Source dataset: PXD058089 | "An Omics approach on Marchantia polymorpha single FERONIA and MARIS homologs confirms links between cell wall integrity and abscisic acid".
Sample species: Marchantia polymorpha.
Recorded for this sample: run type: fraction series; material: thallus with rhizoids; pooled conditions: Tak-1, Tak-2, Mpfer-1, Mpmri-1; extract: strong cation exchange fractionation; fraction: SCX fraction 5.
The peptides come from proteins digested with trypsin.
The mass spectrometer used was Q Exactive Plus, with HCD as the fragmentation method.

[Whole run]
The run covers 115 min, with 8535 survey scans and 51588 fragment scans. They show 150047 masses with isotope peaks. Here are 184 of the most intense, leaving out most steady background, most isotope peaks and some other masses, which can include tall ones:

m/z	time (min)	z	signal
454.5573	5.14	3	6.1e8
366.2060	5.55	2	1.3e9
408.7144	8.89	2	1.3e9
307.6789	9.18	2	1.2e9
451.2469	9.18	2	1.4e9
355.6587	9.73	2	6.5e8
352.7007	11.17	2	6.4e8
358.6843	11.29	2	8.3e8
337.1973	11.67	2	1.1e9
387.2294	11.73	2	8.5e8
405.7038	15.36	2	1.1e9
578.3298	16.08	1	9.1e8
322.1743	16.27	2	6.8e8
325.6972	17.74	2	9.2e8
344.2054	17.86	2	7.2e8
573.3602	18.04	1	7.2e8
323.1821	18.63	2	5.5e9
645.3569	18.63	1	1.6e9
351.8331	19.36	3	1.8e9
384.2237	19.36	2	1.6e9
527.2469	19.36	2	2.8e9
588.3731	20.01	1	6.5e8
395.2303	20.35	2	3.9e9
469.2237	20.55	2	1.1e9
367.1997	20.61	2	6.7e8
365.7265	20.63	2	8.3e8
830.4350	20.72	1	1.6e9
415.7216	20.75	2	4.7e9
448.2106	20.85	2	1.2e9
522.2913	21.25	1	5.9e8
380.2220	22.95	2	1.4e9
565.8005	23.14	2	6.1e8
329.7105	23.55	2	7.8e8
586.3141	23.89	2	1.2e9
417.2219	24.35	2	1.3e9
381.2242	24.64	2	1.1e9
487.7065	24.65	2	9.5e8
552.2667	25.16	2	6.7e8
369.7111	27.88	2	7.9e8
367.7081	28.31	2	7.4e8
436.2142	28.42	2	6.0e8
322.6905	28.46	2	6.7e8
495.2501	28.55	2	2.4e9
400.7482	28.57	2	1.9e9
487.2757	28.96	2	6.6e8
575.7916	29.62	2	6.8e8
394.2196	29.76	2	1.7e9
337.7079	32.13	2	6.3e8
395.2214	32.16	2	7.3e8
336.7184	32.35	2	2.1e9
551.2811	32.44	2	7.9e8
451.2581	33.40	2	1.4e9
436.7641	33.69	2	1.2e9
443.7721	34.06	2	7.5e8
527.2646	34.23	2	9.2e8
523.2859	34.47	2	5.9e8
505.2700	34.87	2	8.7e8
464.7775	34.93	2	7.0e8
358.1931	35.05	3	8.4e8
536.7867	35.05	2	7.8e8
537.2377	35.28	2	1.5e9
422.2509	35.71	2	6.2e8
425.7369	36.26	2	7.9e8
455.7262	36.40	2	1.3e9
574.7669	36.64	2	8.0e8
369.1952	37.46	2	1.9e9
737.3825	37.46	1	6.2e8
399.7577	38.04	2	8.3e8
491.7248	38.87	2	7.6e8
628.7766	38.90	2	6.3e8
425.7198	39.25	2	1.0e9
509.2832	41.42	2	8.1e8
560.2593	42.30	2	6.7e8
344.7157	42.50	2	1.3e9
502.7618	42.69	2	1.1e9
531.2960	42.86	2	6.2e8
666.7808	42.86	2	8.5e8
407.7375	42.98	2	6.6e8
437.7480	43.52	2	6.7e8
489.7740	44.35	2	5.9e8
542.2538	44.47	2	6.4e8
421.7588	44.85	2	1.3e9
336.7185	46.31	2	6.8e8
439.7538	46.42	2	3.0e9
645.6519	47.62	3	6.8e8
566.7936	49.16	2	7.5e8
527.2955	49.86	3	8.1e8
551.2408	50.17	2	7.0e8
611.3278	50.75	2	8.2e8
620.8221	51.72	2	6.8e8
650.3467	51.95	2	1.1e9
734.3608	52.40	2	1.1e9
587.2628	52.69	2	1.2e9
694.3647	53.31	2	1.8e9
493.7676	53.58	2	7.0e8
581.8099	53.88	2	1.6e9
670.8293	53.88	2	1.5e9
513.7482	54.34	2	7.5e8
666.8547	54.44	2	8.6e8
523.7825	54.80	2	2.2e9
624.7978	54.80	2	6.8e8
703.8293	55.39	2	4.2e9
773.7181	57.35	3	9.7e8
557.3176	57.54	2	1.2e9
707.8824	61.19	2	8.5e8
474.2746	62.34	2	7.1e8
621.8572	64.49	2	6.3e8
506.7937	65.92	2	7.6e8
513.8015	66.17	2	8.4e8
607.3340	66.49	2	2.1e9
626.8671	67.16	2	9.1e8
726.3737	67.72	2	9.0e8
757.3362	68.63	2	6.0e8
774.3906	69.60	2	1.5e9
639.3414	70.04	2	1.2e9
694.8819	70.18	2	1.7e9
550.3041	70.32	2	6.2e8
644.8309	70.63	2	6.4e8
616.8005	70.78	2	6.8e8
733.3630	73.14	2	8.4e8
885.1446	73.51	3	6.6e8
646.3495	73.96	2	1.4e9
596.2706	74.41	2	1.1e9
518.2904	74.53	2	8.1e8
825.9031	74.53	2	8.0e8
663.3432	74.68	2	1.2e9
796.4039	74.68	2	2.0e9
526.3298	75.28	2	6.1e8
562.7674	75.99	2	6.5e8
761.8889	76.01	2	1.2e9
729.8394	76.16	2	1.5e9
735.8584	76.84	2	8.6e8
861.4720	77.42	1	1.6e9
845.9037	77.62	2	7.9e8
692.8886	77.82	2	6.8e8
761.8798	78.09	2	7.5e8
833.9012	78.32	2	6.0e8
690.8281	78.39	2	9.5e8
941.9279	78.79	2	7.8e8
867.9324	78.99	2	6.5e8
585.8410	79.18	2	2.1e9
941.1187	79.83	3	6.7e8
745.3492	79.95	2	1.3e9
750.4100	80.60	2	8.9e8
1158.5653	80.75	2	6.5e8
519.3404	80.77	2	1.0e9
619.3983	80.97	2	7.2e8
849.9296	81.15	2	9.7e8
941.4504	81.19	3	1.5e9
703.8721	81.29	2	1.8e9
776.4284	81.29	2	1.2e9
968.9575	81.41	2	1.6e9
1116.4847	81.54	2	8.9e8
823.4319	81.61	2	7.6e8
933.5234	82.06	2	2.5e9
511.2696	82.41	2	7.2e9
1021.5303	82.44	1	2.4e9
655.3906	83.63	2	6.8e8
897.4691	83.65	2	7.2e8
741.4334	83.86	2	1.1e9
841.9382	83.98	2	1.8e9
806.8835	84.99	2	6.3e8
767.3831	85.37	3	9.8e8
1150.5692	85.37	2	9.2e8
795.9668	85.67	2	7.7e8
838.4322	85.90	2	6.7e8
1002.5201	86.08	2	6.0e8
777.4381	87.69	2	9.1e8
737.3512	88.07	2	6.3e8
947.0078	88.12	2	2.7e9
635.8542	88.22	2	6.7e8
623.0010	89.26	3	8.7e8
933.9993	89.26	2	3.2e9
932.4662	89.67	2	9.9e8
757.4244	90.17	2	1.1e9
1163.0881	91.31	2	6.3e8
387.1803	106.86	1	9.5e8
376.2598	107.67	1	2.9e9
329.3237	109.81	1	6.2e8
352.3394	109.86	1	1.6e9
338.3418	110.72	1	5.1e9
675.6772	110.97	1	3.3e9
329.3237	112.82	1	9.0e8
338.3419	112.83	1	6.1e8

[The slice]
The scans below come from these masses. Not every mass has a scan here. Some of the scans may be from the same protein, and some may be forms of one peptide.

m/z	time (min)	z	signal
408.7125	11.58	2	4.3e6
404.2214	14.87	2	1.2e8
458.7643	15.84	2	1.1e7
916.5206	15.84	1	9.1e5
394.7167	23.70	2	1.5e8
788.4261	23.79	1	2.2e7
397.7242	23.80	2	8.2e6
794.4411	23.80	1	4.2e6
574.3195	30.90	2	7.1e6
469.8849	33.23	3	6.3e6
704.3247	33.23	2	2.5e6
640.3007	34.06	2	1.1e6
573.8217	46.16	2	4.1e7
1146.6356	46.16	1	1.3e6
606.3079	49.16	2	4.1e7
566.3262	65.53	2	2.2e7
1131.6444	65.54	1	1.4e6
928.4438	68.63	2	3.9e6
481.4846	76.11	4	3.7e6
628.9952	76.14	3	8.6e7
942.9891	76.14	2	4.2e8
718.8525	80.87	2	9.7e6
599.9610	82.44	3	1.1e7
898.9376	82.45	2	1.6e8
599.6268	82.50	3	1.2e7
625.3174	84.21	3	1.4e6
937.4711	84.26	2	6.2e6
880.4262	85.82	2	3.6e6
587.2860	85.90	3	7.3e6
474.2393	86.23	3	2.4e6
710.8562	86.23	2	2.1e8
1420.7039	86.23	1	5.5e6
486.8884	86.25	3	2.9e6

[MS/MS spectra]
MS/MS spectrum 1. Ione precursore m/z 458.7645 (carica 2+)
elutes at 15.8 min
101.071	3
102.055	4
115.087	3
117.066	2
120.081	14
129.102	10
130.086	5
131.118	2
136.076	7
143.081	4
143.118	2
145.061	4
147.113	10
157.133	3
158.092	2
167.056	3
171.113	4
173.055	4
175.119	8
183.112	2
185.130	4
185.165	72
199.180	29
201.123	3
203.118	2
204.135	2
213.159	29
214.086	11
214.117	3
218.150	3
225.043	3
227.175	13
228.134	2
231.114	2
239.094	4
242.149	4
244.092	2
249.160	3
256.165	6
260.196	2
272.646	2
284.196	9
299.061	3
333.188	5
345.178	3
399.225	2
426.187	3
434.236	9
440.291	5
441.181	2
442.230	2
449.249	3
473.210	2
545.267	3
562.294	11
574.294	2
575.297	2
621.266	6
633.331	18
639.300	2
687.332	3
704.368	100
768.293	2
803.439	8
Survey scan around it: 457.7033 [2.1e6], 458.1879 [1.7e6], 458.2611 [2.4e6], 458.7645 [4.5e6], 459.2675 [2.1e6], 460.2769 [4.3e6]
Potential peptides:
1. LVAAQTGTR 0.99
From: Ubiquitin-like domain-containing protein (AXG93_3786s1220, A0A176W1C7)
Fragment assignments:
mz,ion
101.071,Imm-Q
115.087,int. AA-28
143.081,int. AA
143.118,int. VA-28
158.092,y(1)-17
171.113,int. VA
175.119,y(1)
185.165,a(2)
213.159,b(2)
242.149,int. VAA
272.646,y(5)-18(2+)
284.196,b(3)
333.188,y(3)
434.236,y(4)
545.267,y(5)-17
562.294,y(5)
633.331,y(6)
704.368,y(7)
803.439,y(8)

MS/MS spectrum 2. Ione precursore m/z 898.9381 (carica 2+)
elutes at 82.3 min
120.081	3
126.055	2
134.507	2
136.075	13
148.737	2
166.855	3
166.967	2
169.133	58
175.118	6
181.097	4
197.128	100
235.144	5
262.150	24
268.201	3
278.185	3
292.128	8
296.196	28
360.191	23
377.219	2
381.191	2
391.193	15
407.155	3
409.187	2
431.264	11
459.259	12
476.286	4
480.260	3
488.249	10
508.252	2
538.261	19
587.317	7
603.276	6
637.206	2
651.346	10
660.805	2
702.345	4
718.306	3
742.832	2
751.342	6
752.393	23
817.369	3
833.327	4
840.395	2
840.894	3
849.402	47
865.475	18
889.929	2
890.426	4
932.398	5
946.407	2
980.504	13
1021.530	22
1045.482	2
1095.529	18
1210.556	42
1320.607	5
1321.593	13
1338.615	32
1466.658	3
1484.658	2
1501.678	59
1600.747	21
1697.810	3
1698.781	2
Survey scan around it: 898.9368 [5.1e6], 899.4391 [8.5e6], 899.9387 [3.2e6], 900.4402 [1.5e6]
Potential peptides:
1. VPVYQDDDITLFESR 0.99
From: a variant or close relative of glutathione transferase (AXG93_2587s1640, A0A176WQR5)
Fragment assignments:
mz,ion
120.081,Imm-F
136.075,Imm-Y
169.133,a(2)
175.118,y(1)
197.128,b(2)
262.150,y(2)
268.201,a(3)
278.185,b(3)-18
292.128,int. YQ
296.196,b(3)
360.191,int. PVY
391.193,y(3)
407.155,int. YQD
431.264,a(4)
459.259,b(4)
488.249,int. PVYQ
538.261,y(4)
587.317,b(5)
603.276,int. PVYQD
651.346,y(5)
660.805,y(11)-18(2+)
702.345,b(6)
718.306,int. PVYQDD
742.832,y(12)-17(2+)
751.342,y(12)(2+)
752.393,y(6)
817.369,b(7)
840.395,y(14)-18(2+)
840.894,y(14)-17(2+)
849.402,y(14)(2+)
865.475,y(7)
889.929,precursor-18(2+)
890.426,precursor-17(2+)
932.398,b(8)
980.504,y(8)
1045.482,b(9)
1095.529,y(9)
1210.556,y(10)
1320.607,y(11)-18
1321.593,y(11)-17
1338.615,y(11)
1484.658,y(12)-17
1501.678,y(12)
1600.747,y(13)
1697.810,y(14)

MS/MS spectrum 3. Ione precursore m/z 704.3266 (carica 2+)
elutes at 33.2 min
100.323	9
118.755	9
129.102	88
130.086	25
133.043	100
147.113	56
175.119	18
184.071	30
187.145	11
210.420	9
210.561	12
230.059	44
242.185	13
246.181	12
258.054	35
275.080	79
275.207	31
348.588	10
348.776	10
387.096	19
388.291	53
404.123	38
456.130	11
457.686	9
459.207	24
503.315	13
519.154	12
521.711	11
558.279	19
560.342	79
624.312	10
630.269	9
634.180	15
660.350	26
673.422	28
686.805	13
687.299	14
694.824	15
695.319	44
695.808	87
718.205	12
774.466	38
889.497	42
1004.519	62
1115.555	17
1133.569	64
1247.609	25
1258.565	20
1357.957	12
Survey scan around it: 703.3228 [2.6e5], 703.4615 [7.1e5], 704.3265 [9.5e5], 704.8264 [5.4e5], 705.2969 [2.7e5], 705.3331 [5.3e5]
Potential peptides:
1. C[Carbamidomethyl]NEDDTIGDLKK 0.99
From: Ubiquitin-like domain-containing protein (AXG93_3786s1220, A0A176W1C7)
Fragment assignments:
mz,ion
129.102,y(1)-18
130.086,y(1)-17
133.043,a(1)
147.113,y(1)
242.185,int. LK
258.054,b(2)-17
275.080,b(2)
275.207,y(2)
387.096,b(3)-17
388.291,y(3)
404.123,b(3)
503.315,y(4)
519.154,b(4)
558.279,y(10)-18(2+)
560.342,y(5)
624.312,y(11)(2+)
634.180,b(5)
673.422,y(6)
695.319,precursor-18(2+)
695.808,precursor-17(2+)
718.205,b(6)-17
774.466,y(7)
889.497,y(8)
1004.519,y(9)
1115.555,y(10)-18
1133.569,y(10)
1247.609,y(11)

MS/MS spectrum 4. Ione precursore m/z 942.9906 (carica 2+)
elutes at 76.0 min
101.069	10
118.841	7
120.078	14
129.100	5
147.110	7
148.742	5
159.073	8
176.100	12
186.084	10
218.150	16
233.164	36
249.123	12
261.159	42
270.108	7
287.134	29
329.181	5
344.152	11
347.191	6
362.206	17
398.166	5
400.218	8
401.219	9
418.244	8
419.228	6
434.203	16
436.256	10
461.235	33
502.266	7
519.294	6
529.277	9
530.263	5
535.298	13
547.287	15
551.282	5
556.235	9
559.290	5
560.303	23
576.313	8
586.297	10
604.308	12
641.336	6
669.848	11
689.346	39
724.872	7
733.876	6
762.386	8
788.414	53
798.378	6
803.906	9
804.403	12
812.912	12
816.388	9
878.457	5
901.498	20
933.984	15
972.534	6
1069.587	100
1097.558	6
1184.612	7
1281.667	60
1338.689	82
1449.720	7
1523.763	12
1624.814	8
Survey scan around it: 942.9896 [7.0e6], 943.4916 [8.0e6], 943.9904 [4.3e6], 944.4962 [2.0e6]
Potential peptides:
1. IFTGQGPDPAIVEVNEAK 0.99
From: glutathione transferase (AXG93_2587s1640, A0A176WQR5)
Fragment assignments:
mz,ion
120.078,Imm-F
218.150,y(2)
233.164,a(2)
249.123,int. FT
261.159,b(2)
270.108,int. GPD
287.134,int. TGQ
329.181,y(3)-18
347.191,y(3)
362.206,b(3)
398.166,int. QGPD
401.219,b(4)-18
419.228,b(4)
434.203,int. FTGQ
461.235,y(4)
519.294,a(5)
529.277,b(5)-18
530.263,b(5)-17
535.298,y(10)(2+)
547.287,b(5)
560.303,y(5)
576.313,a(6)
586.297,b(6)-18
604.308,b(6)
641.336,y(12)(2+)
669.848,y(13)(2+)
689.346,y(6)
724.872,y(14)-18(2+)
733.876,y(14)(2+)
762.386,y(15)(2+)
788.414,y(7)
798.378,b(8)-18
803.906,y(16)-18(2+)
804.403,y(16)-17(2+)
812.912,y(16)(2+)
816.388,b(8)
901.498,y(8)
933.984,precursor-18(2+)
972.534,y(9)
1069.587,y(10)
1097.558,b(11)
1184.612,y(11)
1281.667,y(12)
1338.689,y(13)
1449.720,y(14)-17
1523.763,y(15)
1624.814,y(16)

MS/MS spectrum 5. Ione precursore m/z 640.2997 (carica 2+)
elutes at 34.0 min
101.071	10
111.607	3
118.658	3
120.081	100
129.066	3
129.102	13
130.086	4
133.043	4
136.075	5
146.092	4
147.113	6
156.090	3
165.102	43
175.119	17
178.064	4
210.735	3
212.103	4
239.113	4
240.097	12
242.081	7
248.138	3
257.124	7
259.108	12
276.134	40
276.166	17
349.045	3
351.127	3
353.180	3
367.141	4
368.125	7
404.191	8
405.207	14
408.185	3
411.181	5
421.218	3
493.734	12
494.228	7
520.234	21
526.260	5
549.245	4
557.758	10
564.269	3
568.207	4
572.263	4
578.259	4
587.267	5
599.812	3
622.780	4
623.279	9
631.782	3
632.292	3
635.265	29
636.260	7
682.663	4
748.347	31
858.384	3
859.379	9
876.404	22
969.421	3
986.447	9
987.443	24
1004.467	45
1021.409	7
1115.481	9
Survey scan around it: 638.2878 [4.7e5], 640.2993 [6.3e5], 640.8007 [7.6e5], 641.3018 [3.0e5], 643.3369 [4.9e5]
Potential peptides:
1. FQQQLDDETR 0.99
From: Leo1-like protein (Mp_1g21810, A0AAF6ASU9)
Fragment assignments:
mz,ion
101.071,Imm-Q
120.081,Imm-F
175.119,y(1)
248.138,a(2)
257.124,int. QQ
259.108,b(2)-17
276.134,b(2)
276.166,y(2)
404.191,b(3)
405.207,y(3)
493.734,y(8)-18(2+)
494.228,y(8)-17(2+)
520.234,y(4)
557.758,y(9)-18(2+)
631.782,precursor-17(2+)
635.265,y(5)
748.347,y(6)
858.384,y(7)-18
859.379,y(7)-17
876.404,y(7)
986.447,y(8)-18
987.443,y(8)-17
1004.467,y(8)
1115.481,y(9)-17

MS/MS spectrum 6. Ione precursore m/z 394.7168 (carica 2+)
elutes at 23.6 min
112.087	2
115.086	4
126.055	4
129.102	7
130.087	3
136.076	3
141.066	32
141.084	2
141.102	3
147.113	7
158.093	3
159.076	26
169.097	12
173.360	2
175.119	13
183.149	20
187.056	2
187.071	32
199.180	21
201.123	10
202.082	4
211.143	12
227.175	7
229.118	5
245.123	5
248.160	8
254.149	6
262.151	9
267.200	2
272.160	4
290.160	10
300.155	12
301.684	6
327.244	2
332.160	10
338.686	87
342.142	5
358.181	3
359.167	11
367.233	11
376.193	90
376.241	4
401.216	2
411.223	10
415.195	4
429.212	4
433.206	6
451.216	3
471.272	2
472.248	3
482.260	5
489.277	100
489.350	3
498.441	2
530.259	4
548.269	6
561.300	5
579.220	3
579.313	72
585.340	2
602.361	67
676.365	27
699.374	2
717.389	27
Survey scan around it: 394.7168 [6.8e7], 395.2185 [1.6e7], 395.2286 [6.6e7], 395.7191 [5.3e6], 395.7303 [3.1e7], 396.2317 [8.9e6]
Potential peptides:
1. ADLINSR 0.99
From: glutathione transferase (AXG93_2587s1640, A0A176WQR5)
Fragment assignments:
mz,ion
112.087,Imm-R-17
158.093,y(1)-17
159.076,a(2)
175.119,y(1)
187.071,b(2)
199.180,int. LI-28
201.123,int. DL-28
202.082,int. NS
227.175,int. LI
229.118,int. DL
245.123,y(2)-17
262.151,y(2)
272.160,a(3)
300.155,b(3)
301.684,y(5)(2+)
358.181,y(3)-18
359.167,y(3)-17
376.193,y(3)
472.248,y(4)-17
489.277,y(4)
585.340,y(5)-17
602.361,y(5)
699.374,y(6)-18
717.389,y(6)
Another precursor seems to contribute: IPPAYTK, 2+, precursor 395.23. Ions: y(1) 147.113, b(2) 211.143, y(2) 248.160, y(3) 411.223, y(4) 482.260, y(5) 579.313, y(6) 676.365

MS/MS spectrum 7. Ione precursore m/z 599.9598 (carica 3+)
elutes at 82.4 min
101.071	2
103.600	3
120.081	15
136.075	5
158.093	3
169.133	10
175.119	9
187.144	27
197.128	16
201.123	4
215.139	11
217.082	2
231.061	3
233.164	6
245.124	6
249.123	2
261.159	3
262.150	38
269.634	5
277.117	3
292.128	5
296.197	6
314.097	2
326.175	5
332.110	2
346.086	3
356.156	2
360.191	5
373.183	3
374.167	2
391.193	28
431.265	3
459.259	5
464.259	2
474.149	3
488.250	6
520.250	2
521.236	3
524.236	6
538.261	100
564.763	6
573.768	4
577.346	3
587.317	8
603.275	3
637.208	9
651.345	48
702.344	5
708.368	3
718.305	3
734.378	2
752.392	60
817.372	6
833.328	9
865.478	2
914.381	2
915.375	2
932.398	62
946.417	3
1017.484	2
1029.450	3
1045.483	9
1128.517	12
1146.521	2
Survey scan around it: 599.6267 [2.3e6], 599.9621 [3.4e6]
Potential peptides:
1. VPVYQDDDITLFESR picked at isotope +1 0.98
From: a variant or close relative of glutathione transferase (AXG93_2587s1640, A0A176WQR5)
Fragment assignments:
mz,ion
101.071,Imm-Q
120.081,Imm-F
136.075,Imm-Y
158.093,y(1)-17
169.133,a(2)
175.119,y(1)
187.144,int. IT-28
197.128,b(2)
215.139,int. IT
217.082,int. ES
231.061,int. DD
233.164,int. LF-28
245.124,y(2)-17
249.123,int. FE-28
261.159,int. LF
262.150,y(2)
269.634,y(4)(2+)
277.117,int. FE
292.128,int. YQ
296.197,b(3)
326.175,y(5)(2+)
346.086,int. DDD
360.191,int. PVY
373.183,y(3)-18
374.167,y(3)-17
391.193,y(3)
431.265,a(4)
459.259,b(4)
474.149,int. QDDD
488.250,int. PVYQ
520.250,y(4)-18
521.236,y(4)-17
538.261,y(4)
587.317,b(5)
603.275,int. PVYQD
651.345,y(5)
702.344,b(6)
718.305,int. PVYQDD
734.378,y(6)-18
752.392,y(6)
817.372,b(7)
865.478,y(7)
914.381,b(8)-18
915.375,b(8)-17
932.398,b(8)
1017.484,a(9)
1045.483,b(9)
1128.517,b(10)-18
1146.521,b(10)

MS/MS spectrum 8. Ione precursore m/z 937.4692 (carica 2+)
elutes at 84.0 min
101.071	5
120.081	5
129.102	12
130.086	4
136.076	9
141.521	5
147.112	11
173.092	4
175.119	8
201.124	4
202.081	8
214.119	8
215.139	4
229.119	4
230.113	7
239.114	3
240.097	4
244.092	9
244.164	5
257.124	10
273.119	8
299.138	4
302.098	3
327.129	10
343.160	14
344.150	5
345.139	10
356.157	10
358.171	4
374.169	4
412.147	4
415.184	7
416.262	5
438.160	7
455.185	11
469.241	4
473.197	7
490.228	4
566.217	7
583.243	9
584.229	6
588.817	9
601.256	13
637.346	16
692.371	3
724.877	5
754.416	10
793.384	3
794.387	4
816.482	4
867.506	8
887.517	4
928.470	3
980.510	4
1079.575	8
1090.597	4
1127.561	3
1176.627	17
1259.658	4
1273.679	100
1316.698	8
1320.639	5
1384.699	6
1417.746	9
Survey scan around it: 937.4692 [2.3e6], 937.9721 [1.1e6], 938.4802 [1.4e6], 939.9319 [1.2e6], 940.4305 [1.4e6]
Potential peptides:
1. GDATQQPPPDLPSYLFK 0.99
From: ATP-dependent Clp protease proteolytic subunit (Mp_7g03170, A0AAF6BVM4)
Fragment assignments:
mz,ion
101.071,Imm-Q
120.081,Imm-F
129.102,y(1)-18
130.086,y(1)-17
136.076,Imm-Y
147.112,y(1)
173.092,int. AT
201.124,int. DL-28
229.119,int. DL
230.113,int. TQ
244.092,b(3)
257.124,int. QQ
327.129,b(4)-18
345.139,b(4)
358.171,int. TQQ
455.185,b(5)-18
473.197,b(5)
583.243,b(6)-18
584.229,b(6)-17
588.817,y(10)(2+)
601.256,b(6)
637.346,y(11)(2+)
692.371,y(12)-18(2+)
754.416,y(6)
928.470,precursor-18(2+)
1079.575,y(9)
1176.627,y(10)
1273.679,y(11)
1384.699,y(12)-17
Another precursor seems to contribute: VNELTGGDSLASNIELIK, 2+, precursor 937.00. Ions: b(2) 214.119, b(3) 343.160, y(7) 816.482, y(8) 887.517, y(13) 1316.698, y(14) 1417.746

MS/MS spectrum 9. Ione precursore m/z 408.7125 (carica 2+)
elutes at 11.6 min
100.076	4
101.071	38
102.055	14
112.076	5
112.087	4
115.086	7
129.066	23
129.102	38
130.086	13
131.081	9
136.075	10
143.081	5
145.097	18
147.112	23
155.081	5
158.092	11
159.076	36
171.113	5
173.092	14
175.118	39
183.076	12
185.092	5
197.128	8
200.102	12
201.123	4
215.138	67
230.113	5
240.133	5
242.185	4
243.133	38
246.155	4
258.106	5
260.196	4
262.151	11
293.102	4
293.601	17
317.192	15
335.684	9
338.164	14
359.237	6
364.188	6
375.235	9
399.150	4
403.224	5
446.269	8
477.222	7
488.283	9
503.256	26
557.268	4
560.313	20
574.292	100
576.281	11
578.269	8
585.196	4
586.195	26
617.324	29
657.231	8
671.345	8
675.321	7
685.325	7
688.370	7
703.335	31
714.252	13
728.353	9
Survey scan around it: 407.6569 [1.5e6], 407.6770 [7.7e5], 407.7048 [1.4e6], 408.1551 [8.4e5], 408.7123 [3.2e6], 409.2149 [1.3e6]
Potential peptides:
1. LEAGEAAR 0.90
From: E3 ubiquitin protein ligase (AXG93_4031s1170, A0A176WG06)
Fragment assignments:
mz,ion
102.055,Imm-E
112.087,Imm-R-17
158.092,y(1)-17
175.118,y(1)
215.138,a(2)
243.133,b(2)
246.155,y(2)
258.106,int. EAG
317.192,y(3)
503.256,y(5)
557.268,y(6)-17
574.292,y(6)
685.325,y(7)-18
703.335,y(7)
Another precursor seems to contribute: AAPTNMGR, 2+, precursor 409.20. Ions: b(2) 143.081, b(3) 240.133, y(4) 477.222, y(5) 578.269, y(6) 675.321

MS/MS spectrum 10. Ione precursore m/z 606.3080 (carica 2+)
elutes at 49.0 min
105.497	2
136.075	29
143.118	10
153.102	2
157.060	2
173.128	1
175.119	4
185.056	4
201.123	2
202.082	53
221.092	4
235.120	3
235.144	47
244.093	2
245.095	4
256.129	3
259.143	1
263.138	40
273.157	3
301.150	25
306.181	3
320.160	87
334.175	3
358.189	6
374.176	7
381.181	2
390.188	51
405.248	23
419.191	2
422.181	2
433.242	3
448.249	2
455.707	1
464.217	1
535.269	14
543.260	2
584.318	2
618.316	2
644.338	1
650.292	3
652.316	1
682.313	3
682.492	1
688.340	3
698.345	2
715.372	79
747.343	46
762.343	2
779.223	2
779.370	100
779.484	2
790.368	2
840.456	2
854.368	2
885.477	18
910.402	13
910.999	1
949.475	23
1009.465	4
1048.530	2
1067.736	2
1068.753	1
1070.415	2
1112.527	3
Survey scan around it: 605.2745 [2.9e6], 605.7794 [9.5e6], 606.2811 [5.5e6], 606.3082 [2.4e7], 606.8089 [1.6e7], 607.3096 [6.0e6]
Potential peptides:
1. VYGIPM[Oxidation]STATR 0.99
From: glutathione transferase (AXG93_2587s1640, A0A176WQR5)
Fragment assignments:
mz,ion
136.075,Imm-Y
175.119,y(1)
221.092,int. YG
235.144,a(2)
245.095,int. PM[Oxidation]
263.138,b(2)
320.160,b(3)
334.175,int. YGI
358.189,y(7)-64(2+)
381.181,y(7)-18(2+)
390.188,y(7)(2+)
405.248,a(4)
433.242,b(4)
448.249,y(4)
618.316,y(6)-64
682.313,y(6)
715.372,y(7)-64
762.343,y(7)-17
779.370,y(7)
885.477,y(9)-64
949.475,y(9)
1112.527,y(10)
Another precursor seems to contribute: SNVYPDLSC[Carbamidomethyl]R, 2+, precursor 605.78. Ions: b(2) 202.082, b(3) 301.150, y(3) 422.181, y(5) 650.292, y(6) 747.343, y(7) 910.402

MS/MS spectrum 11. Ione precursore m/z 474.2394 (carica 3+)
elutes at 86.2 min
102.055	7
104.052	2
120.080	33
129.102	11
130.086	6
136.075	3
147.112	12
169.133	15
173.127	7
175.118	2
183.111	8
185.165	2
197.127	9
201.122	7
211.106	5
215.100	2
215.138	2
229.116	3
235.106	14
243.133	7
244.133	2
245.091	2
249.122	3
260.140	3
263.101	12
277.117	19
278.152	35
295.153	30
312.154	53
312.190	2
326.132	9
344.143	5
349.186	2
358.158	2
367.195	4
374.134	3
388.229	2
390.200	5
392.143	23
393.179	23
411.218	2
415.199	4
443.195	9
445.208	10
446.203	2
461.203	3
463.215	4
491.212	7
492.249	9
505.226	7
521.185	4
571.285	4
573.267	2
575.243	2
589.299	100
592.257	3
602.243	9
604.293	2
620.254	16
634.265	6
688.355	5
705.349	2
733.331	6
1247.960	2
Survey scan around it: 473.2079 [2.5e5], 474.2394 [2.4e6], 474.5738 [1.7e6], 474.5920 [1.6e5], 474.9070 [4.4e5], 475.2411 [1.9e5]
Potential peptides:
1. EVDFELVPVDMK 0.99
From: glutathione transferase (AXG93_2587s1640, A0A176WQR5)
Fragment assignments:
mz,ion
102.055,a(1)
104.052,Imm-M
120.080,Imm-F
129.102,y(1)-18
130.086,y(1)-17
147.112,y(1)
169.133,int. VP-28
197.127,int. VP
201.122,a(2)
211.106,b(2)-18
215.100,int. VD
215.138,int. EL-28
229.116,b(2)
235.106,int. DF-28
243.133,int. EL
249.122,int. FE-28
260.140,y(2)-18
263.101,int. DF
277.117,int. FE
278.152,y(2)
295.153,y(5)(2+)
312.154,int. PVD
326.132,b(3)-18
344.143,b(3)
374.134,int. DFE-18
390.200,int. FEL
392.143,int. DFE
393.179,y(3)
443.195,int. PVDM
463.215,a(4)
491.212,b(4)
492.249,y(4)
505.226,int. DFEL
571.285,y(5)-18
589.299,y(5)
592.257,a(5)
602.243,b(5)-18
620.254,b(5)
733.331,b(6)

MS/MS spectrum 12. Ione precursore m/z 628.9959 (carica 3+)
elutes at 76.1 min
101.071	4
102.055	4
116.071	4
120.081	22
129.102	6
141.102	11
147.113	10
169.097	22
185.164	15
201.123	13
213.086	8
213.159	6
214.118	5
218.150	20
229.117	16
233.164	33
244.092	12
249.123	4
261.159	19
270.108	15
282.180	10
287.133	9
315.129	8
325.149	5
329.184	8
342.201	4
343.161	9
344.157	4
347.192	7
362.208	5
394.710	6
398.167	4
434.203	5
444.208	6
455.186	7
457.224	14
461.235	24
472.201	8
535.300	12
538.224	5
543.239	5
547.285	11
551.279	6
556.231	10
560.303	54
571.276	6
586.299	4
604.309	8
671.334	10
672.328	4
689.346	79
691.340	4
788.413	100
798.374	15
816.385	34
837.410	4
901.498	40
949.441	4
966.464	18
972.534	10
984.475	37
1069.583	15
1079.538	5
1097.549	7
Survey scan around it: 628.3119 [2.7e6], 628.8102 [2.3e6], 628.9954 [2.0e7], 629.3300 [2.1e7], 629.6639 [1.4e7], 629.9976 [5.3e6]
Same neutral mass as scan 4, in a different charge state and at about the same time. Recurring here: that scan's y(4), y(5), y(6), y(7), y(8), y(9), y(10) and y(10)(2+).
Potential peptides:
1. IFTGQGPDPAIVEVNEAK 0.99
From: glutathione transferase (AXG93_2587s1640, A0A176WQR5)
Fragment assignments:
mz,ion
101.071,Imm-Q
102.055,Imm-E
120.081,Imm-F
129.102,y(1)-18
141.102,int. PA-28
147.113,y(1)
169.097,int. PA
185.164,int. IV-28
201.123,y(2)-17
213.086,int. PD
213.159,int. IV
214.118,int. VN
218.150,y(2)
229.117,int. VE
233.164,a(2)
244.092,int. NE
249.123,int. FT
261.159,b(2)
270.108,int. GPD
282.180,int. PAI
287.133,int. TGQ
315.129,int. NEA
325.149,int. EVN-18
329.184,y(3)-18
342.201,int. IVE
343.161,int. EVN
344.157,int. TGQG
347.192,y(3)
362.208,b(3)
394.710,y(7)(2+)
398.167,int. QGPD
434.203,int. FTGQ
444.208,y(4)-17
461.235,y(4)
472.201,int. EVNE
535.300,y(10)(2+)
547.285,b(5)
560.303,y(5)
586.299,b(6)-18
604.309,b(6)
671.334,y(6)-18
689.346,y(6)
788.413,y(7)
798.374,b(8)-18
816.385,b(8)
901.498,y(8)
966.464,b(10)-18
972.534,y(9)
984.475,b(10)
1069.583,y(10)

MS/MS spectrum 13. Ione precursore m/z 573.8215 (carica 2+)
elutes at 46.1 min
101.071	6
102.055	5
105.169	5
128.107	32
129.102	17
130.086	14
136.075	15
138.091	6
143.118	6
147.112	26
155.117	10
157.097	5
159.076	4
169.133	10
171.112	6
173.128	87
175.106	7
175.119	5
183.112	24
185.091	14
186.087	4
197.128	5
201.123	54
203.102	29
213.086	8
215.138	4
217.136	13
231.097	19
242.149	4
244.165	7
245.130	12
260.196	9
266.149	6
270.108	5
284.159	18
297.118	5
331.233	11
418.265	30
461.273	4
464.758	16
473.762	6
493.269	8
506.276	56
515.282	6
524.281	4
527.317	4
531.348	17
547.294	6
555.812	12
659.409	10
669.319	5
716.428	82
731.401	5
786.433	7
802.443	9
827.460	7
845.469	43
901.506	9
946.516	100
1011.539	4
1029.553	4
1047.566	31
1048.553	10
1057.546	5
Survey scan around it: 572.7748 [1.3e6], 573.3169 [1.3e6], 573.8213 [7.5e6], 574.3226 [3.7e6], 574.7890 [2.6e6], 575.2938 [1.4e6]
Potential peptides:
1. VTTEGQLSALK 0.99
From: Uncharacterized protein (AXG93_2024s1060, A0A176VJA8)
Fragment assignments:
mz,ion
101.071,Imm-Q
102.055,Imm-E
129.102,y(1)-18
130.086,y(1)-17
147.112,y(1)
159.076,int. SA
173.128,a(2)
175.106,int. TT-28
183.112,b(2)-18
185.091,int. TT-18
186.087,int. GQ
201.123,b(2)
203.102,int. TT
213.086,int. TE-18
231.097,int. TE
242.149,int. QL
260.196,y(2)
284.159,b(3)-18
331.233,y(3)
418.265,y(4)
464.758,y(9)-18(2+)
473.762,y(9)(2+)
515.282,y(10)-18(2+)
524.281,y(10)(2+)
531.348,y(5)
659.409,y(6)
716.428,y(7)
827.460,y(8)-18
845.469,y(8)
946.516,y(9)
1029.553,y(10)-18
1047.566,y(10)
Another precursor seems to contribute: IMVAAAQSNLK, 2+, precursor 573.32. Ions: b(2) 245.130, y(4) 461.273, y(7) 731.401, y(8) 802.443, y(9) 901.506

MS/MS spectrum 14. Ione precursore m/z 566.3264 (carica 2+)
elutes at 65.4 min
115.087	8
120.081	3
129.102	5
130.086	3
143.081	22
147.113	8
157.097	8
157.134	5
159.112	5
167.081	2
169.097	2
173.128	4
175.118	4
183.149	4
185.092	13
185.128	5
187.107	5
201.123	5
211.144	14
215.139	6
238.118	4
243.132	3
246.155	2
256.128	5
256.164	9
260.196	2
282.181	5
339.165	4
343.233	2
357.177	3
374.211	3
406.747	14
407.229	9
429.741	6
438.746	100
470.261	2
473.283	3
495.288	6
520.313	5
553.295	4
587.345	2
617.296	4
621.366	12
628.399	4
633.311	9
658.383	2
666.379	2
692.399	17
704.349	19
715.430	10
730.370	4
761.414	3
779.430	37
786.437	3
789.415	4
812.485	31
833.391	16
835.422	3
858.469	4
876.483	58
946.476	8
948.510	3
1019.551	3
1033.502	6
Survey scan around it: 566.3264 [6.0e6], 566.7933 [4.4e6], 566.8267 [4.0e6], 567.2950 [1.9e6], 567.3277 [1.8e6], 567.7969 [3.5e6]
Potential peptides:
1. AALPSATIM[Oxidation]IK 0.99
From: ATP-dependent Clp protease proteolytic subunit (Mp_7g03170, A0AAF6BVM4)
Fragment assignments:
mz,ion
115.087,a(2)
129.102,y(1)-18
130.086,y(1)-17
143.081,b(2)
147.113,y(1)
157.097,int. PS-28
157.134,int. AL-28
167.081,int. PS-18
183.149,int. LP-28
185.092,int. PS
185.128,int. AL
211.144,int. LP
215.139,int. TI
238.118,int. PSA-18
256.128,int. PSA
256.164,b(3)
260.196,y(2)
282.181,int. ALP
343.233,y(3)-64
357.177,int. PSAT
406.747,y(8)-64(2+)
407.229,y(3)
429.741,y(8)-18(2+)
438.746,y(8)(2+)
470.261,int. PSATI
495.288,y(9)(2+)
520.313,y(4)
617.296,int. PSATIM[Oxidation]
621.366,y(5)
628.399,y(6)-64
692.399,y(6)
715.430,y(7)-64
761.414,y(7)-18
779.430,y(7)
812.485,y(8)-64
858.469,y(8)-18
876.483,y(8)
Another precursor seems to contribute: VSLEAC[Carbamidomethyl]VQAR, 2+, precursor 566.79. Ions: y(1) 175.118, b(2) 187.107, y(2) 246.155, y(3) 374.211, y(4) 473.283, y(5) 633.311, y(6) 704.349, y(7) 833.391, y(8) 946.476, y(9) 1033.502

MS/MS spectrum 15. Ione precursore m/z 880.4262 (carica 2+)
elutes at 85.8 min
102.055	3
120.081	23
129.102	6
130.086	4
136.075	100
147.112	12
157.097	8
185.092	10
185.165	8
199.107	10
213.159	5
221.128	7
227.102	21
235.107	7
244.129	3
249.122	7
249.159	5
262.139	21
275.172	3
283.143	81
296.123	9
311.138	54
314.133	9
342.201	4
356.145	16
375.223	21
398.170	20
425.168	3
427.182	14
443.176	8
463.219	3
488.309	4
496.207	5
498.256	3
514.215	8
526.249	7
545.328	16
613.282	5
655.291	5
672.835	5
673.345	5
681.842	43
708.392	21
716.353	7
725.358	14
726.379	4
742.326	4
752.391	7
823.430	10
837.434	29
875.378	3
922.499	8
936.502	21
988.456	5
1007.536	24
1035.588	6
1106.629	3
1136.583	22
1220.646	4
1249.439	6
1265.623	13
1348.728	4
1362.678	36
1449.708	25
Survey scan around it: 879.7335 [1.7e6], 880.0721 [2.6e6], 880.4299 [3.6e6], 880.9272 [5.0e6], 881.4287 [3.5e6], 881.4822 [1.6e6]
Potential peptides:
1. YFSPEEAVEYGIIDK 0.99
From: ATP-dependent Clp protease proteolytic subunit (Mp_7g03170, A0AAF6BVM4)
Fragment assignments:
mz,ion
102.055,Imm-E
120.081,Imm-F
129.102,y(1)-18
130.086,y(1)-17
136.075,Imm-Y
147.112,y(1)
157.097,int. SP-28
185.092,int. SP
199.107,int. PE-28
227.102,int. PE
235.107,int. FS
244.129,y(2)-18
262.139,y(2)
283.143,a(2)
296.123,int. SPE-18
311.138,b(2)
314.133,int. SPE
356.145,int. PEE
375.223,y(3)
398.170,b(3)
427.182,int. PEEA
443.176,int. SPEE
463.219,int. AVEY
488.309,y(4)
526.249,int. PEEAV
545.328,y(5)
655.291,int. PEEAVE
672.835,y(12)-18(2+)
681.842,y(12)(2+)
708.392,y(6)
716.353,y(13)-18(2+)
725.358,y(13)(2+)
837.434,y(7)
936.502,y(8)
1007.536,y(9)
1136.583,y(10)
1265.623,y(11)
1362.678,y(12)
1449.708,y(13)
Another precursor seems to contribute: VIEAGANALVAGSAVYGAK, 2+, precursor 880.98. Ions: b(2) 213.159, y(3) 275.172, b(3) 342.201, b(8) 726.379, y(8) 752.391, y(9) 823.430, y(10) 922.499, y(11) 1035.588, y(15) 1348.728

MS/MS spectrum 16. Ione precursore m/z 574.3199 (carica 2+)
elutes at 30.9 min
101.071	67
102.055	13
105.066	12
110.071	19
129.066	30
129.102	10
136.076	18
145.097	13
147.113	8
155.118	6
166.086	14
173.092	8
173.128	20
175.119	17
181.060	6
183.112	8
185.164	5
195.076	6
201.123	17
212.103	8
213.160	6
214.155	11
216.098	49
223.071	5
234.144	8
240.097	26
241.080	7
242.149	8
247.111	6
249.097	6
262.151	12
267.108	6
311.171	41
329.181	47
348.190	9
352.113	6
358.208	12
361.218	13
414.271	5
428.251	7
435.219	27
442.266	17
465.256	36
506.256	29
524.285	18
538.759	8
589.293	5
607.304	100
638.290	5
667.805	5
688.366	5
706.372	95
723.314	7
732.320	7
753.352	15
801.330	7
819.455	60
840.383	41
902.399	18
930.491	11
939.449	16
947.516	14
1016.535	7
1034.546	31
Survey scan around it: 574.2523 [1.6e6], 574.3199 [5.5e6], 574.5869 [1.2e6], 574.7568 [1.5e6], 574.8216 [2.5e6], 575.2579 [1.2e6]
Potential peptides:
1. ISQLVTASNSK 0.99
From: Uncharacterized protein (AXG93_3040s1020, A0A176W1C8)
Fragment assignments:
mz,ion
101.071,Imm-Q
129.102,y(1)-18
145.097,int. TA-28
147.113,y(1)
173.092,int. TA
173.128,a(2)
183.112,b(2)-18
185.164,int. LV-28
201.123,b(2)
213.160,int. LV
214.155,int. QL-28
216.098,int. SQ
234.144,y(2)
242.149,int. QL
311.171,b(3)-18
329.181,b(3)
348.190,y(3)
414.271,a(4)
428.251,int. SQLV
435.219,y(4)
442.266,b(4)
465.256,y(9)-18(2+)
506.256,y(5)
589.293,y(6)-18
607.304,y(6)
688.366,y(7)-18
706.372,y(7)
819.455,y(8)
930.491,y(9)-17
947.516,y(9)
1016.535,y(10)-18
1034.546,y(10)

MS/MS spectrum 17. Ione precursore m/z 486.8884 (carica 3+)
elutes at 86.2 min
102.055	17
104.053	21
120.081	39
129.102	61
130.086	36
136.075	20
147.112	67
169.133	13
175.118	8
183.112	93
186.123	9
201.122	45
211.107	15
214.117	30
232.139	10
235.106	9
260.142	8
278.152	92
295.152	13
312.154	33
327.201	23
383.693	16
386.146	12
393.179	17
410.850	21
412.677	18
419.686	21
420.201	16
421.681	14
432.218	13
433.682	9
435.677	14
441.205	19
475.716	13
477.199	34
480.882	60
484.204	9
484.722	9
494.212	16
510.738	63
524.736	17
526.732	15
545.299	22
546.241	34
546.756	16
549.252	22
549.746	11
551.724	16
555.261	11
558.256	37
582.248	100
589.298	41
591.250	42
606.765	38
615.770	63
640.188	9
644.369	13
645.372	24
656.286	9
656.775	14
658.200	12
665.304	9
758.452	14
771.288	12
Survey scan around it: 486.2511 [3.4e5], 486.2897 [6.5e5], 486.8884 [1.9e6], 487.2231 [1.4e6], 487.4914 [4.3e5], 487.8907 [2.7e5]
Relative to scan 11, this peptide measures about 37.95 Da heavier. Shared peaks include scan 11's y(1), y(2), y(3), y(5) and y(5)(2+). Moved by the same mass: scan 11's b(5) to 658.200, b(6) to 771.288.
Potential peptides:
1. EVDFELVPVDMK plus a calcium ion in place of two protons (+37.947 Da), site not determined 0.90
From: glutathione transferase (AXG93_2587s1640, A0A176WQR5)
Fragment assignments:
mz,ion
102.055,a(1)
104.053,Imm-M
120.081,Imm-F
129.102,y(1)-18
130.086,y(1)-17
147.112,y(1)
201.122,a(2)
211.107,b(2)-18
260.142,y(2)-18
278.152,y(2)
295.152,y(5)(2+)
312.154,int. PVD
393.179,y(3)
410.850,y(10)(3+)
475.716,y(8)-18(2+)
477.199,int. E[Cation:Ca]LVP
480.882,precursor-18(3+)
484.722,y(8)(2+)
549.252,y(9)-18(2+)
549.746,y(9)-17(2+)
558.256,y(9)(2+)
589.298,y(5)
606.765,y(10)-18(2+)
615.770,y(10)(2+)
640.188,b(5)-18
658.200,b(5)
665.304,y(11)(2+)
771.288,b(6)

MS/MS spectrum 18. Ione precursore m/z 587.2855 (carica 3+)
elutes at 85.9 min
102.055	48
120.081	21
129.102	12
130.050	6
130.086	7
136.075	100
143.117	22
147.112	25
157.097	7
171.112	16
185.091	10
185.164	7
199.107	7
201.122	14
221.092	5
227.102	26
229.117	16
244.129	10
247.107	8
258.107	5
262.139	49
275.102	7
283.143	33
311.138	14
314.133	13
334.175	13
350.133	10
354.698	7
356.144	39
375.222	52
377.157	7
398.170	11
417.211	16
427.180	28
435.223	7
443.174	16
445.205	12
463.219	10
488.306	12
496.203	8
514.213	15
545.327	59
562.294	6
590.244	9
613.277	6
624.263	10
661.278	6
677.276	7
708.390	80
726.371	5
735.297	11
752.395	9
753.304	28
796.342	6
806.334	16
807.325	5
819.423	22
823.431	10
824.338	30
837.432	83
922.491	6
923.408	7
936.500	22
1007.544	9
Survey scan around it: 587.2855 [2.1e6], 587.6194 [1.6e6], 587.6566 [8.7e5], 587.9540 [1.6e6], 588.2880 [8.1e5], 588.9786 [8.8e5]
Same neutral mass as scan 15, at another charge and at about the same time. The peaks in common include scan 15's y(2), y(3), y(4), y(5), y(6), y(7), y(8) and y(9).
Potential peptides:
1. YFSPEEAVEYGIIDK 0.99
From: ATP-dependent Clp protease proteolytic subunit (Mp_7g03170, A0AAF6BVM4)
Fragment assignments:
mz,ion
102.055,Imm-E
120.081,Imm-F
129.102,y(1)-18
130.086,y(1)-17
136.075,Imm-Y
143.117,int. AV-28
147.112,y(1)
157.097,int. SP-28
171.112,int. AV
185.091,int. SP
199.107,int. PE-28
201.122,int. VE-28
221.092,int. YG
227.102,int. PE
229.117,int. VE
244.129,y(2)-18
262.139,y(2)
283.143,a(2)
311.138,b(2)
314.133,int. SPE
334.175,int. YGI
350.133,int. EYG
354.698,y(6)(2+)
356.144,int. PEE
375.222,y(3)
398.170,b(3)
427.180,int. PEEA
443.174,int. SPEE
463.219,int. AVEY
488.306,y(4)
545.327,y(5)
624.263,b(5)
708.390,y(6)
735.297,b(6)-18
753.304,b(6)
806.334,b(7)-18
819.423,y(7)-18
824.338,b(7)
837.432,y(7)
923.408,b(8)
936.500,y(8)
1007.544,y(9)
Another precursor seems to contribute: VIEAGANALVAGSAVYGAK, 3+, precursor 587.66. Ions: b(8) 726.371, y(8) 752.395, y(9) 823.431, y(10) 922.491

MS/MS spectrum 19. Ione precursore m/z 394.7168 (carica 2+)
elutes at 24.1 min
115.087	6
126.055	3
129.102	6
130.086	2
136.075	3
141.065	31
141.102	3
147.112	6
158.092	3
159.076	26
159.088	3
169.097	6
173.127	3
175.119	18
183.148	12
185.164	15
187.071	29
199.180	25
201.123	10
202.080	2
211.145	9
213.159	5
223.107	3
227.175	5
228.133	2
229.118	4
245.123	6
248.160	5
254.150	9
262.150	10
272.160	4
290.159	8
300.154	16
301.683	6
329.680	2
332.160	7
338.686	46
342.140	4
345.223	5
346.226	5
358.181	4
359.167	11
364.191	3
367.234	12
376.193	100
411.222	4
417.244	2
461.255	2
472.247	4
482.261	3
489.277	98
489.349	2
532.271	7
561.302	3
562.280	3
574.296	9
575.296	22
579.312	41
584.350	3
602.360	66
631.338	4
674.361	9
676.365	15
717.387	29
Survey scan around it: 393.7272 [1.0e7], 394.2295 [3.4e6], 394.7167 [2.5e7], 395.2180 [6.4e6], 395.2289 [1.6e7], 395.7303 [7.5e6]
The same precursor as scan 6. Recurring here: that scan's b(3), y(1), y(2), y(3), y(4), y(5), y(5)(2+) and y(6).
Potential peptides:
1. ADLINSR 0.99
From: glutathione transferase (AXG93_2587s1640, A0A176WQR5)
Fragment assignments:
mz,ion
158.092,y(1)-17
159.076,a(2)
175.119,y(1)
187.071,b(2)
199.180,int. LI-28
201.123,int. DL-28
202.080,int. NS
227.175,int. LI
228.133,int. IN
229.118,int. DL
245.123,y(2)-17
262.150,y(2)
272.160,a(3)
300.154,b(3)
301.683,y(5)(2+)
358.181,y(3)-18
359.167,y(3)-17
376.193,y(3)
472.247,y(4)-17
489.277,y(4)
584.350,y(5)-18
602.360,y(5)
717.387,y(6)

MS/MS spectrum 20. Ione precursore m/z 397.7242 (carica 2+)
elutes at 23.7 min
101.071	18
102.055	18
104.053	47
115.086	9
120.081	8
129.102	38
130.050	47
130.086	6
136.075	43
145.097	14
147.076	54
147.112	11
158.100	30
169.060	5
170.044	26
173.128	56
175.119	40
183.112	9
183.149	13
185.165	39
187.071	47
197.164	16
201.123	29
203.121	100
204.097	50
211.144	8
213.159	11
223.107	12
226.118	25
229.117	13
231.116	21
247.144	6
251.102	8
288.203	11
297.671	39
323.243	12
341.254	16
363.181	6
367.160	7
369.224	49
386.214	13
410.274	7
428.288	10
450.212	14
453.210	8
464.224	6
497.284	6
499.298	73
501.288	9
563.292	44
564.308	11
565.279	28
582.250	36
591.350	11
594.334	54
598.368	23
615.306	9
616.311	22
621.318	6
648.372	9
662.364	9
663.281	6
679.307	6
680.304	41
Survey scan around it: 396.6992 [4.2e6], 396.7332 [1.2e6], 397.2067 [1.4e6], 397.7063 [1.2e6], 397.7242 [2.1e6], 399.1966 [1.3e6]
Potential peptides:
1. KVISYGQ 0.98
From: glutathione transferase (AXG93_2587s1640, A0A176WQR5)
Fragment assignments:
mz,ion
101.071,Imm-Q
130.050,y(1)-17
136.075,Imm-Y
147.076,y(1)
187.071,y(2)-17
204.097,y(2)
211.144,b(2)-17
323.243,b(3)-18
341.254,b(3)
367.160,y(3)
410.274,b(4)-18
428.288,b(4)
591.350,b(5)
648.372,b(6)

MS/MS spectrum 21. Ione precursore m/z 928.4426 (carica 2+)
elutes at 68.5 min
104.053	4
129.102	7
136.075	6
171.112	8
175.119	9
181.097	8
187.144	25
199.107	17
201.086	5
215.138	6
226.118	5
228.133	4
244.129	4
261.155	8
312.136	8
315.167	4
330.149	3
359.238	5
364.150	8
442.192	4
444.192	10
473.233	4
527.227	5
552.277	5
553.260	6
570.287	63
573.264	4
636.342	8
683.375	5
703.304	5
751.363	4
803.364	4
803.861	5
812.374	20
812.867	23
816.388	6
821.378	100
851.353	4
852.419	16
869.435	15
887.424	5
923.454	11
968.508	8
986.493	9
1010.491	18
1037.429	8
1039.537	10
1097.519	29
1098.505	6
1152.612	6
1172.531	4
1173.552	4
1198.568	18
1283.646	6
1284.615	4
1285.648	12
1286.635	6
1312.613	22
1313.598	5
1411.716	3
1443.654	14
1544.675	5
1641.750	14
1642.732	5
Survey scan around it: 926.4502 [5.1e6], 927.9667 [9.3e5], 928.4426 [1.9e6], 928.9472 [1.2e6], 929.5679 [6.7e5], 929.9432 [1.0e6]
Potential peptides:
1. TIPTMNTSSATDNYAIR 0.99
From: Vacuolar protein 14 C-terminal Fig4-binding domain-containing protein (Mp_5g12640, A0AAF6BHN5)
Fragment assignments:
mz,ion
104.053,Imm-M
136.075,Imm-Y
171.112,int. PT-28
175.119,y(1)
181.097,int. PT-18
187.144,a(2)
199.107,int. PT
215.138,b(2)
312.136,int. PTM-18
330.149,int. PTM
359.238,y(3)
444.192,int. PTMN
636.342,y(5)
751.363,y(6)
812.374,y(15)-18(2+)
812.867,y(15)-17(2+)
821.378,y(15)(2+)
852.419,y(7)
923.454,y(8)
1010.491,y(9)
1097.519,y(10)
1198.568,y(11)
1312.613,y(12)
1443.654,y(13)
1641.750,y(15)
Another precursor seems to contribute: DKAEQMIAVGELPPDNK, 2+, precursor 927.97. Ions: b(2) 244.129, y(2) 261.155, b(3) 315.167, y(4) 473.233, y(5) 570.287, y(6) 683.375, b(6) 703.304, b(7) 816.388, y(8) 869.435, b(8) 887.424, y(9) 968.508, b(9) 986.493, y(10) 1039.537, b(12) 1285.648, y(13) 1411.716

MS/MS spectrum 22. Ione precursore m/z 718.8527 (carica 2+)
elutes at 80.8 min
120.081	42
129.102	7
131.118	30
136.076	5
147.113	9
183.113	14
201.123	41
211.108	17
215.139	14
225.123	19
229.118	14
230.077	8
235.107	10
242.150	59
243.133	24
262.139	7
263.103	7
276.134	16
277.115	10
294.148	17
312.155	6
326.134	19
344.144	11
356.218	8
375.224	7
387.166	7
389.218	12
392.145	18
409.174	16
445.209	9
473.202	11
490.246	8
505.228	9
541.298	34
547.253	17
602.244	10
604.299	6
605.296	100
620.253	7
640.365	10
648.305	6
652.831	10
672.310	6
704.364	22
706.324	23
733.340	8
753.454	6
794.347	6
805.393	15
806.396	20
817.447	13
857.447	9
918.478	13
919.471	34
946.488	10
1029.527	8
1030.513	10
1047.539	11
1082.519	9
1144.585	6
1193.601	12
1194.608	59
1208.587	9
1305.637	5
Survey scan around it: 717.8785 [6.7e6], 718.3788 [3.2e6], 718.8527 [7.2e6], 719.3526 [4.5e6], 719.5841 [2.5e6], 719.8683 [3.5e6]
Compared with scan 11, this peptide measures about 15.99 Da heavier. The peaks in common include that scan's b(2), b(3), b(5), b(6) and y(1). Moved by the same mass: scan 11's y(2) to 294.148, y(3) to 409.174, y(5) to 605.296.
Potential peptides:
1. EVDFELVPVDM[Oxidation]K 0.99
From: glutathione transferase (AXG93_2587s1640, A0A176WQR5)
Fragment assignments:
mz,ion
120.081,Imm-F
129.102,y(1)-18
147.113,y(1)
201.123,a(2)
211.108,b(2)-18
229.118,b(2)
294.148,y(2)
312.155,int. PVD
326.134,b(3)-18
344.144,b(3)
392.145,y(3)-17
409.174,y(3)
473.202,b(4)-18
505.228,int. DFEL
541.298,y(5)-64
602.244,b(5)-18
605.296,y(5)
620.253,b(5)
640.365,y(6)-64
704.364,y(6)
733.340,b(6)
753.454,y(7)-64
817.447,y(7)
946.488,y(8)
1144.585,y(10)-64
1208.587,y(10)

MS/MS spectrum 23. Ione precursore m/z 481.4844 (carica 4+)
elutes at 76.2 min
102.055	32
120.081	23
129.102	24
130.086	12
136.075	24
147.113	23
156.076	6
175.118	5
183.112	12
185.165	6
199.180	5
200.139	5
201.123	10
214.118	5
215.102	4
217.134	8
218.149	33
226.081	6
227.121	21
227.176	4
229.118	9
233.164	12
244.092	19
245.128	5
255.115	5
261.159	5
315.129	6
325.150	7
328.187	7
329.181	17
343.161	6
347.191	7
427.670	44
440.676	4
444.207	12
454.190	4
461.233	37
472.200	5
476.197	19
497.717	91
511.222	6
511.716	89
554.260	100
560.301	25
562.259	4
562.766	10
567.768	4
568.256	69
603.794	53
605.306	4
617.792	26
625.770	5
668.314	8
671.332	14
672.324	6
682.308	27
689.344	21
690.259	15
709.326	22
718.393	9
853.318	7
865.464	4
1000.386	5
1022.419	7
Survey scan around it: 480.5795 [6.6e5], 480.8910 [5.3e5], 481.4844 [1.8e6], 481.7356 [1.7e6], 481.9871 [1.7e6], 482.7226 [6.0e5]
Potential peptides:
1. IFTGQGPDPAIVEVNEAK with a calcium ion in place of two protons (+37.947 Da); the site is not settled 0.40
2. something else 0.60
From: glutathione transferase (AXG93_2587s1640, A0A176WQR5), if the peptide is right
Fragment assignments:
mz,ion
102.055,Imm-E
120.081,Imm-F
129.102,y(1)-18
130.086,y(1)-17
147.113,y(1)
200.139,y(2)-18
201.123,y(2)-17
218.149,y(2)
233.164,a(2)
261.159,b(2)
315.129,int. NEA
325.150,int. EVN-18
328.187,int. VEV
329.181,y(3)-18
343.161,int. EVN
347.191,y(3)
444.207,y(4)-17
461.233,y(4)
472.200,int. EVNE
560.301,y(5)
671.332,y(6)-18
672.324,y(6)-17
689.344,y(6)
1022.419,b(10)

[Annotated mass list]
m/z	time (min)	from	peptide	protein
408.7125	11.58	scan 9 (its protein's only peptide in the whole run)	LEAGEAAR	E3 ubiquitin protein ligase (A0A176WG06) (rests on one peptide)
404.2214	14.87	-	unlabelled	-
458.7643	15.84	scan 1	LVAAQTGTR	Ubiquitin-like domain-containing protein (A0A176W1C7)
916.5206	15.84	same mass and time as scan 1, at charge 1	LVAAQTGTR	Ubiquitin-like domain-containing protein (A0A176W1C7)
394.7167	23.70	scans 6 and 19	ADLINSR	glutathione transferase (A0A176WQR5)
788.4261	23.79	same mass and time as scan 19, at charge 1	ADLINSR	glutathione transferase (A0A176WQR5)
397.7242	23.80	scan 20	KVISYGQ	glutathione transferase (A0A176WQR5)
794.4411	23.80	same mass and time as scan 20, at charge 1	KVISYGQ	glutathione transferase (A0A176WQR5)
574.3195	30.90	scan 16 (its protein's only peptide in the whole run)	ISQLVTASNSK	Uncharacterized protein (A0A176W1C8) (rests on one peptide)
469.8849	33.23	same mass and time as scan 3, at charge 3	C[Carbamidomethyl]NEDDTIGDLKK	Ubiquitin-like domain-containing protein (A0A176W1C7)
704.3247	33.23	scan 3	C[Carbamidomethyl]NEDDTIGDLKK	Ubiquitin-like domain-containing protein (A0A176W1C7)
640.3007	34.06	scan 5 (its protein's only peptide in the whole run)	FQQQLDDETR	Leo1-like protein (A0AAF6ASU9) (rests on one peptide)
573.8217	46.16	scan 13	VTTEGQLSALK	Uncharacterized protein (A0A176VJA8)
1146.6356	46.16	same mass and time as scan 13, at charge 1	VTTEGQLSALK	Uncharacterized protein (A0A176VJA8)
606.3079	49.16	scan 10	VYGIPM[Oxidation]STATR	glutathione transferase (A0A176WQR5)
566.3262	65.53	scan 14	AALPSATIM[Oxidation]IK	ATP-dependent Clp protease proteolytic subunit (A0AAF6BVM4)
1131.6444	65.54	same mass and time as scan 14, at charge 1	AALPSATIM[Oxidation]IK	ATP-dependent Clp protease proteolytic subunit (A0AAF6BVM4)
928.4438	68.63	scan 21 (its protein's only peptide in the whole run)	TIPTMNTSSATDNYAIR	Vacuolar protein 14 C-terminal Fig4-binding domain-containing protein (A0AAF6BHN5) (rests on one peptide)
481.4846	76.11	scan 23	IFTGQGPDPAIVEVNEAK, carrying a calcium ion in place of two protons (+37.947 Da) at an undetermined site (only a guess)	glutathione transferase (A0A176WQR5), if the peptide is right
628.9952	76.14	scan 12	IFTGQGPDPAIVEVNEAK	glutathione transferase (A0A176WQR5)
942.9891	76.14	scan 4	IFTGQGPDPAIVEVNEAK	glutathione transferase (A0A176WQR5)
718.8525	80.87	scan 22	EVDFELVPVDM[Oxidation]K	glutathione transferase (A0A176WQR5)
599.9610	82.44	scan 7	VPVYQDDDITLFESR picked at isotope +1	a variant or close relative of glutathione transferase (A0A176WQR5)
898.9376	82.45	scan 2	VPVYQDDDITLFESR	a variant or close relative of glutathione transferase (A0A176WQR5)
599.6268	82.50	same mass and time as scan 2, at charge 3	VPVYQDDDITLFESR	a variant or close relative of glutathione transferase (A0A176WQR5)
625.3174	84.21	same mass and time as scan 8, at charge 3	GDATQQPPPDLPSYLFK	ATP-dependent Clp protease proteolytic subunit (A0AAF6BVM4)
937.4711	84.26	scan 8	GDATQQPPPDLPSYLFK	ATP-dependent Clp protease proteolytic subunit (A0AAF6BVM4)
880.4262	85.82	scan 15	YFSPEEAVEYGIIDK	ATP-dependent Clp protease proteolytic subunit (A0AAF6BVM4)
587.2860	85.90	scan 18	YFSPEEAVEYGIIDK	ATP-dependent Clp protease proteolytic subunit (A0AAF6BVM4)
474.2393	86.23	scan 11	EVDFELVPVDMK	glutathione transferase (A0A176WQR5)
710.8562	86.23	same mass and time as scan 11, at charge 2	EVDFELVPVDMK	glutathione transferase (A0A176WQR5)
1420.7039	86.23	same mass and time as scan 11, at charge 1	EVDFELVPVDMK	glutathione transferase (A0A176WQR5)
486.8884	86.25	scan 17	EVDFELVPVDMK and a calcium ion in place of two protons (+37.947 Da), position not fixed by the fragments	glutathione transferase (A0A176WQR5)

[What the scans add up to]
- Scans 1 and 3: 2 peptides of Ubiquitin-like domain-containing protein (AXG93_3786s1220, A0A176W1C7). These scans cover residues 70-90 of its 125 residues.
- Scans 2, 4, 6, 7, 10, 11, 12, 17, 19, 20 and 22: 6 peptides of glutathione transferase (AXG93_2587s1640, A0A176WQR5) or of its close relatives. Scan 23 may belong here too.
- Scans 8, 14, 15 and 18: 3 peptides of ATP-dependent Clp protease proteolytic subunit (Mp_7g03170, A0AAF6BVM4). These scans cover residues 103-119, 214-224 and 275-289 of its 311 residues.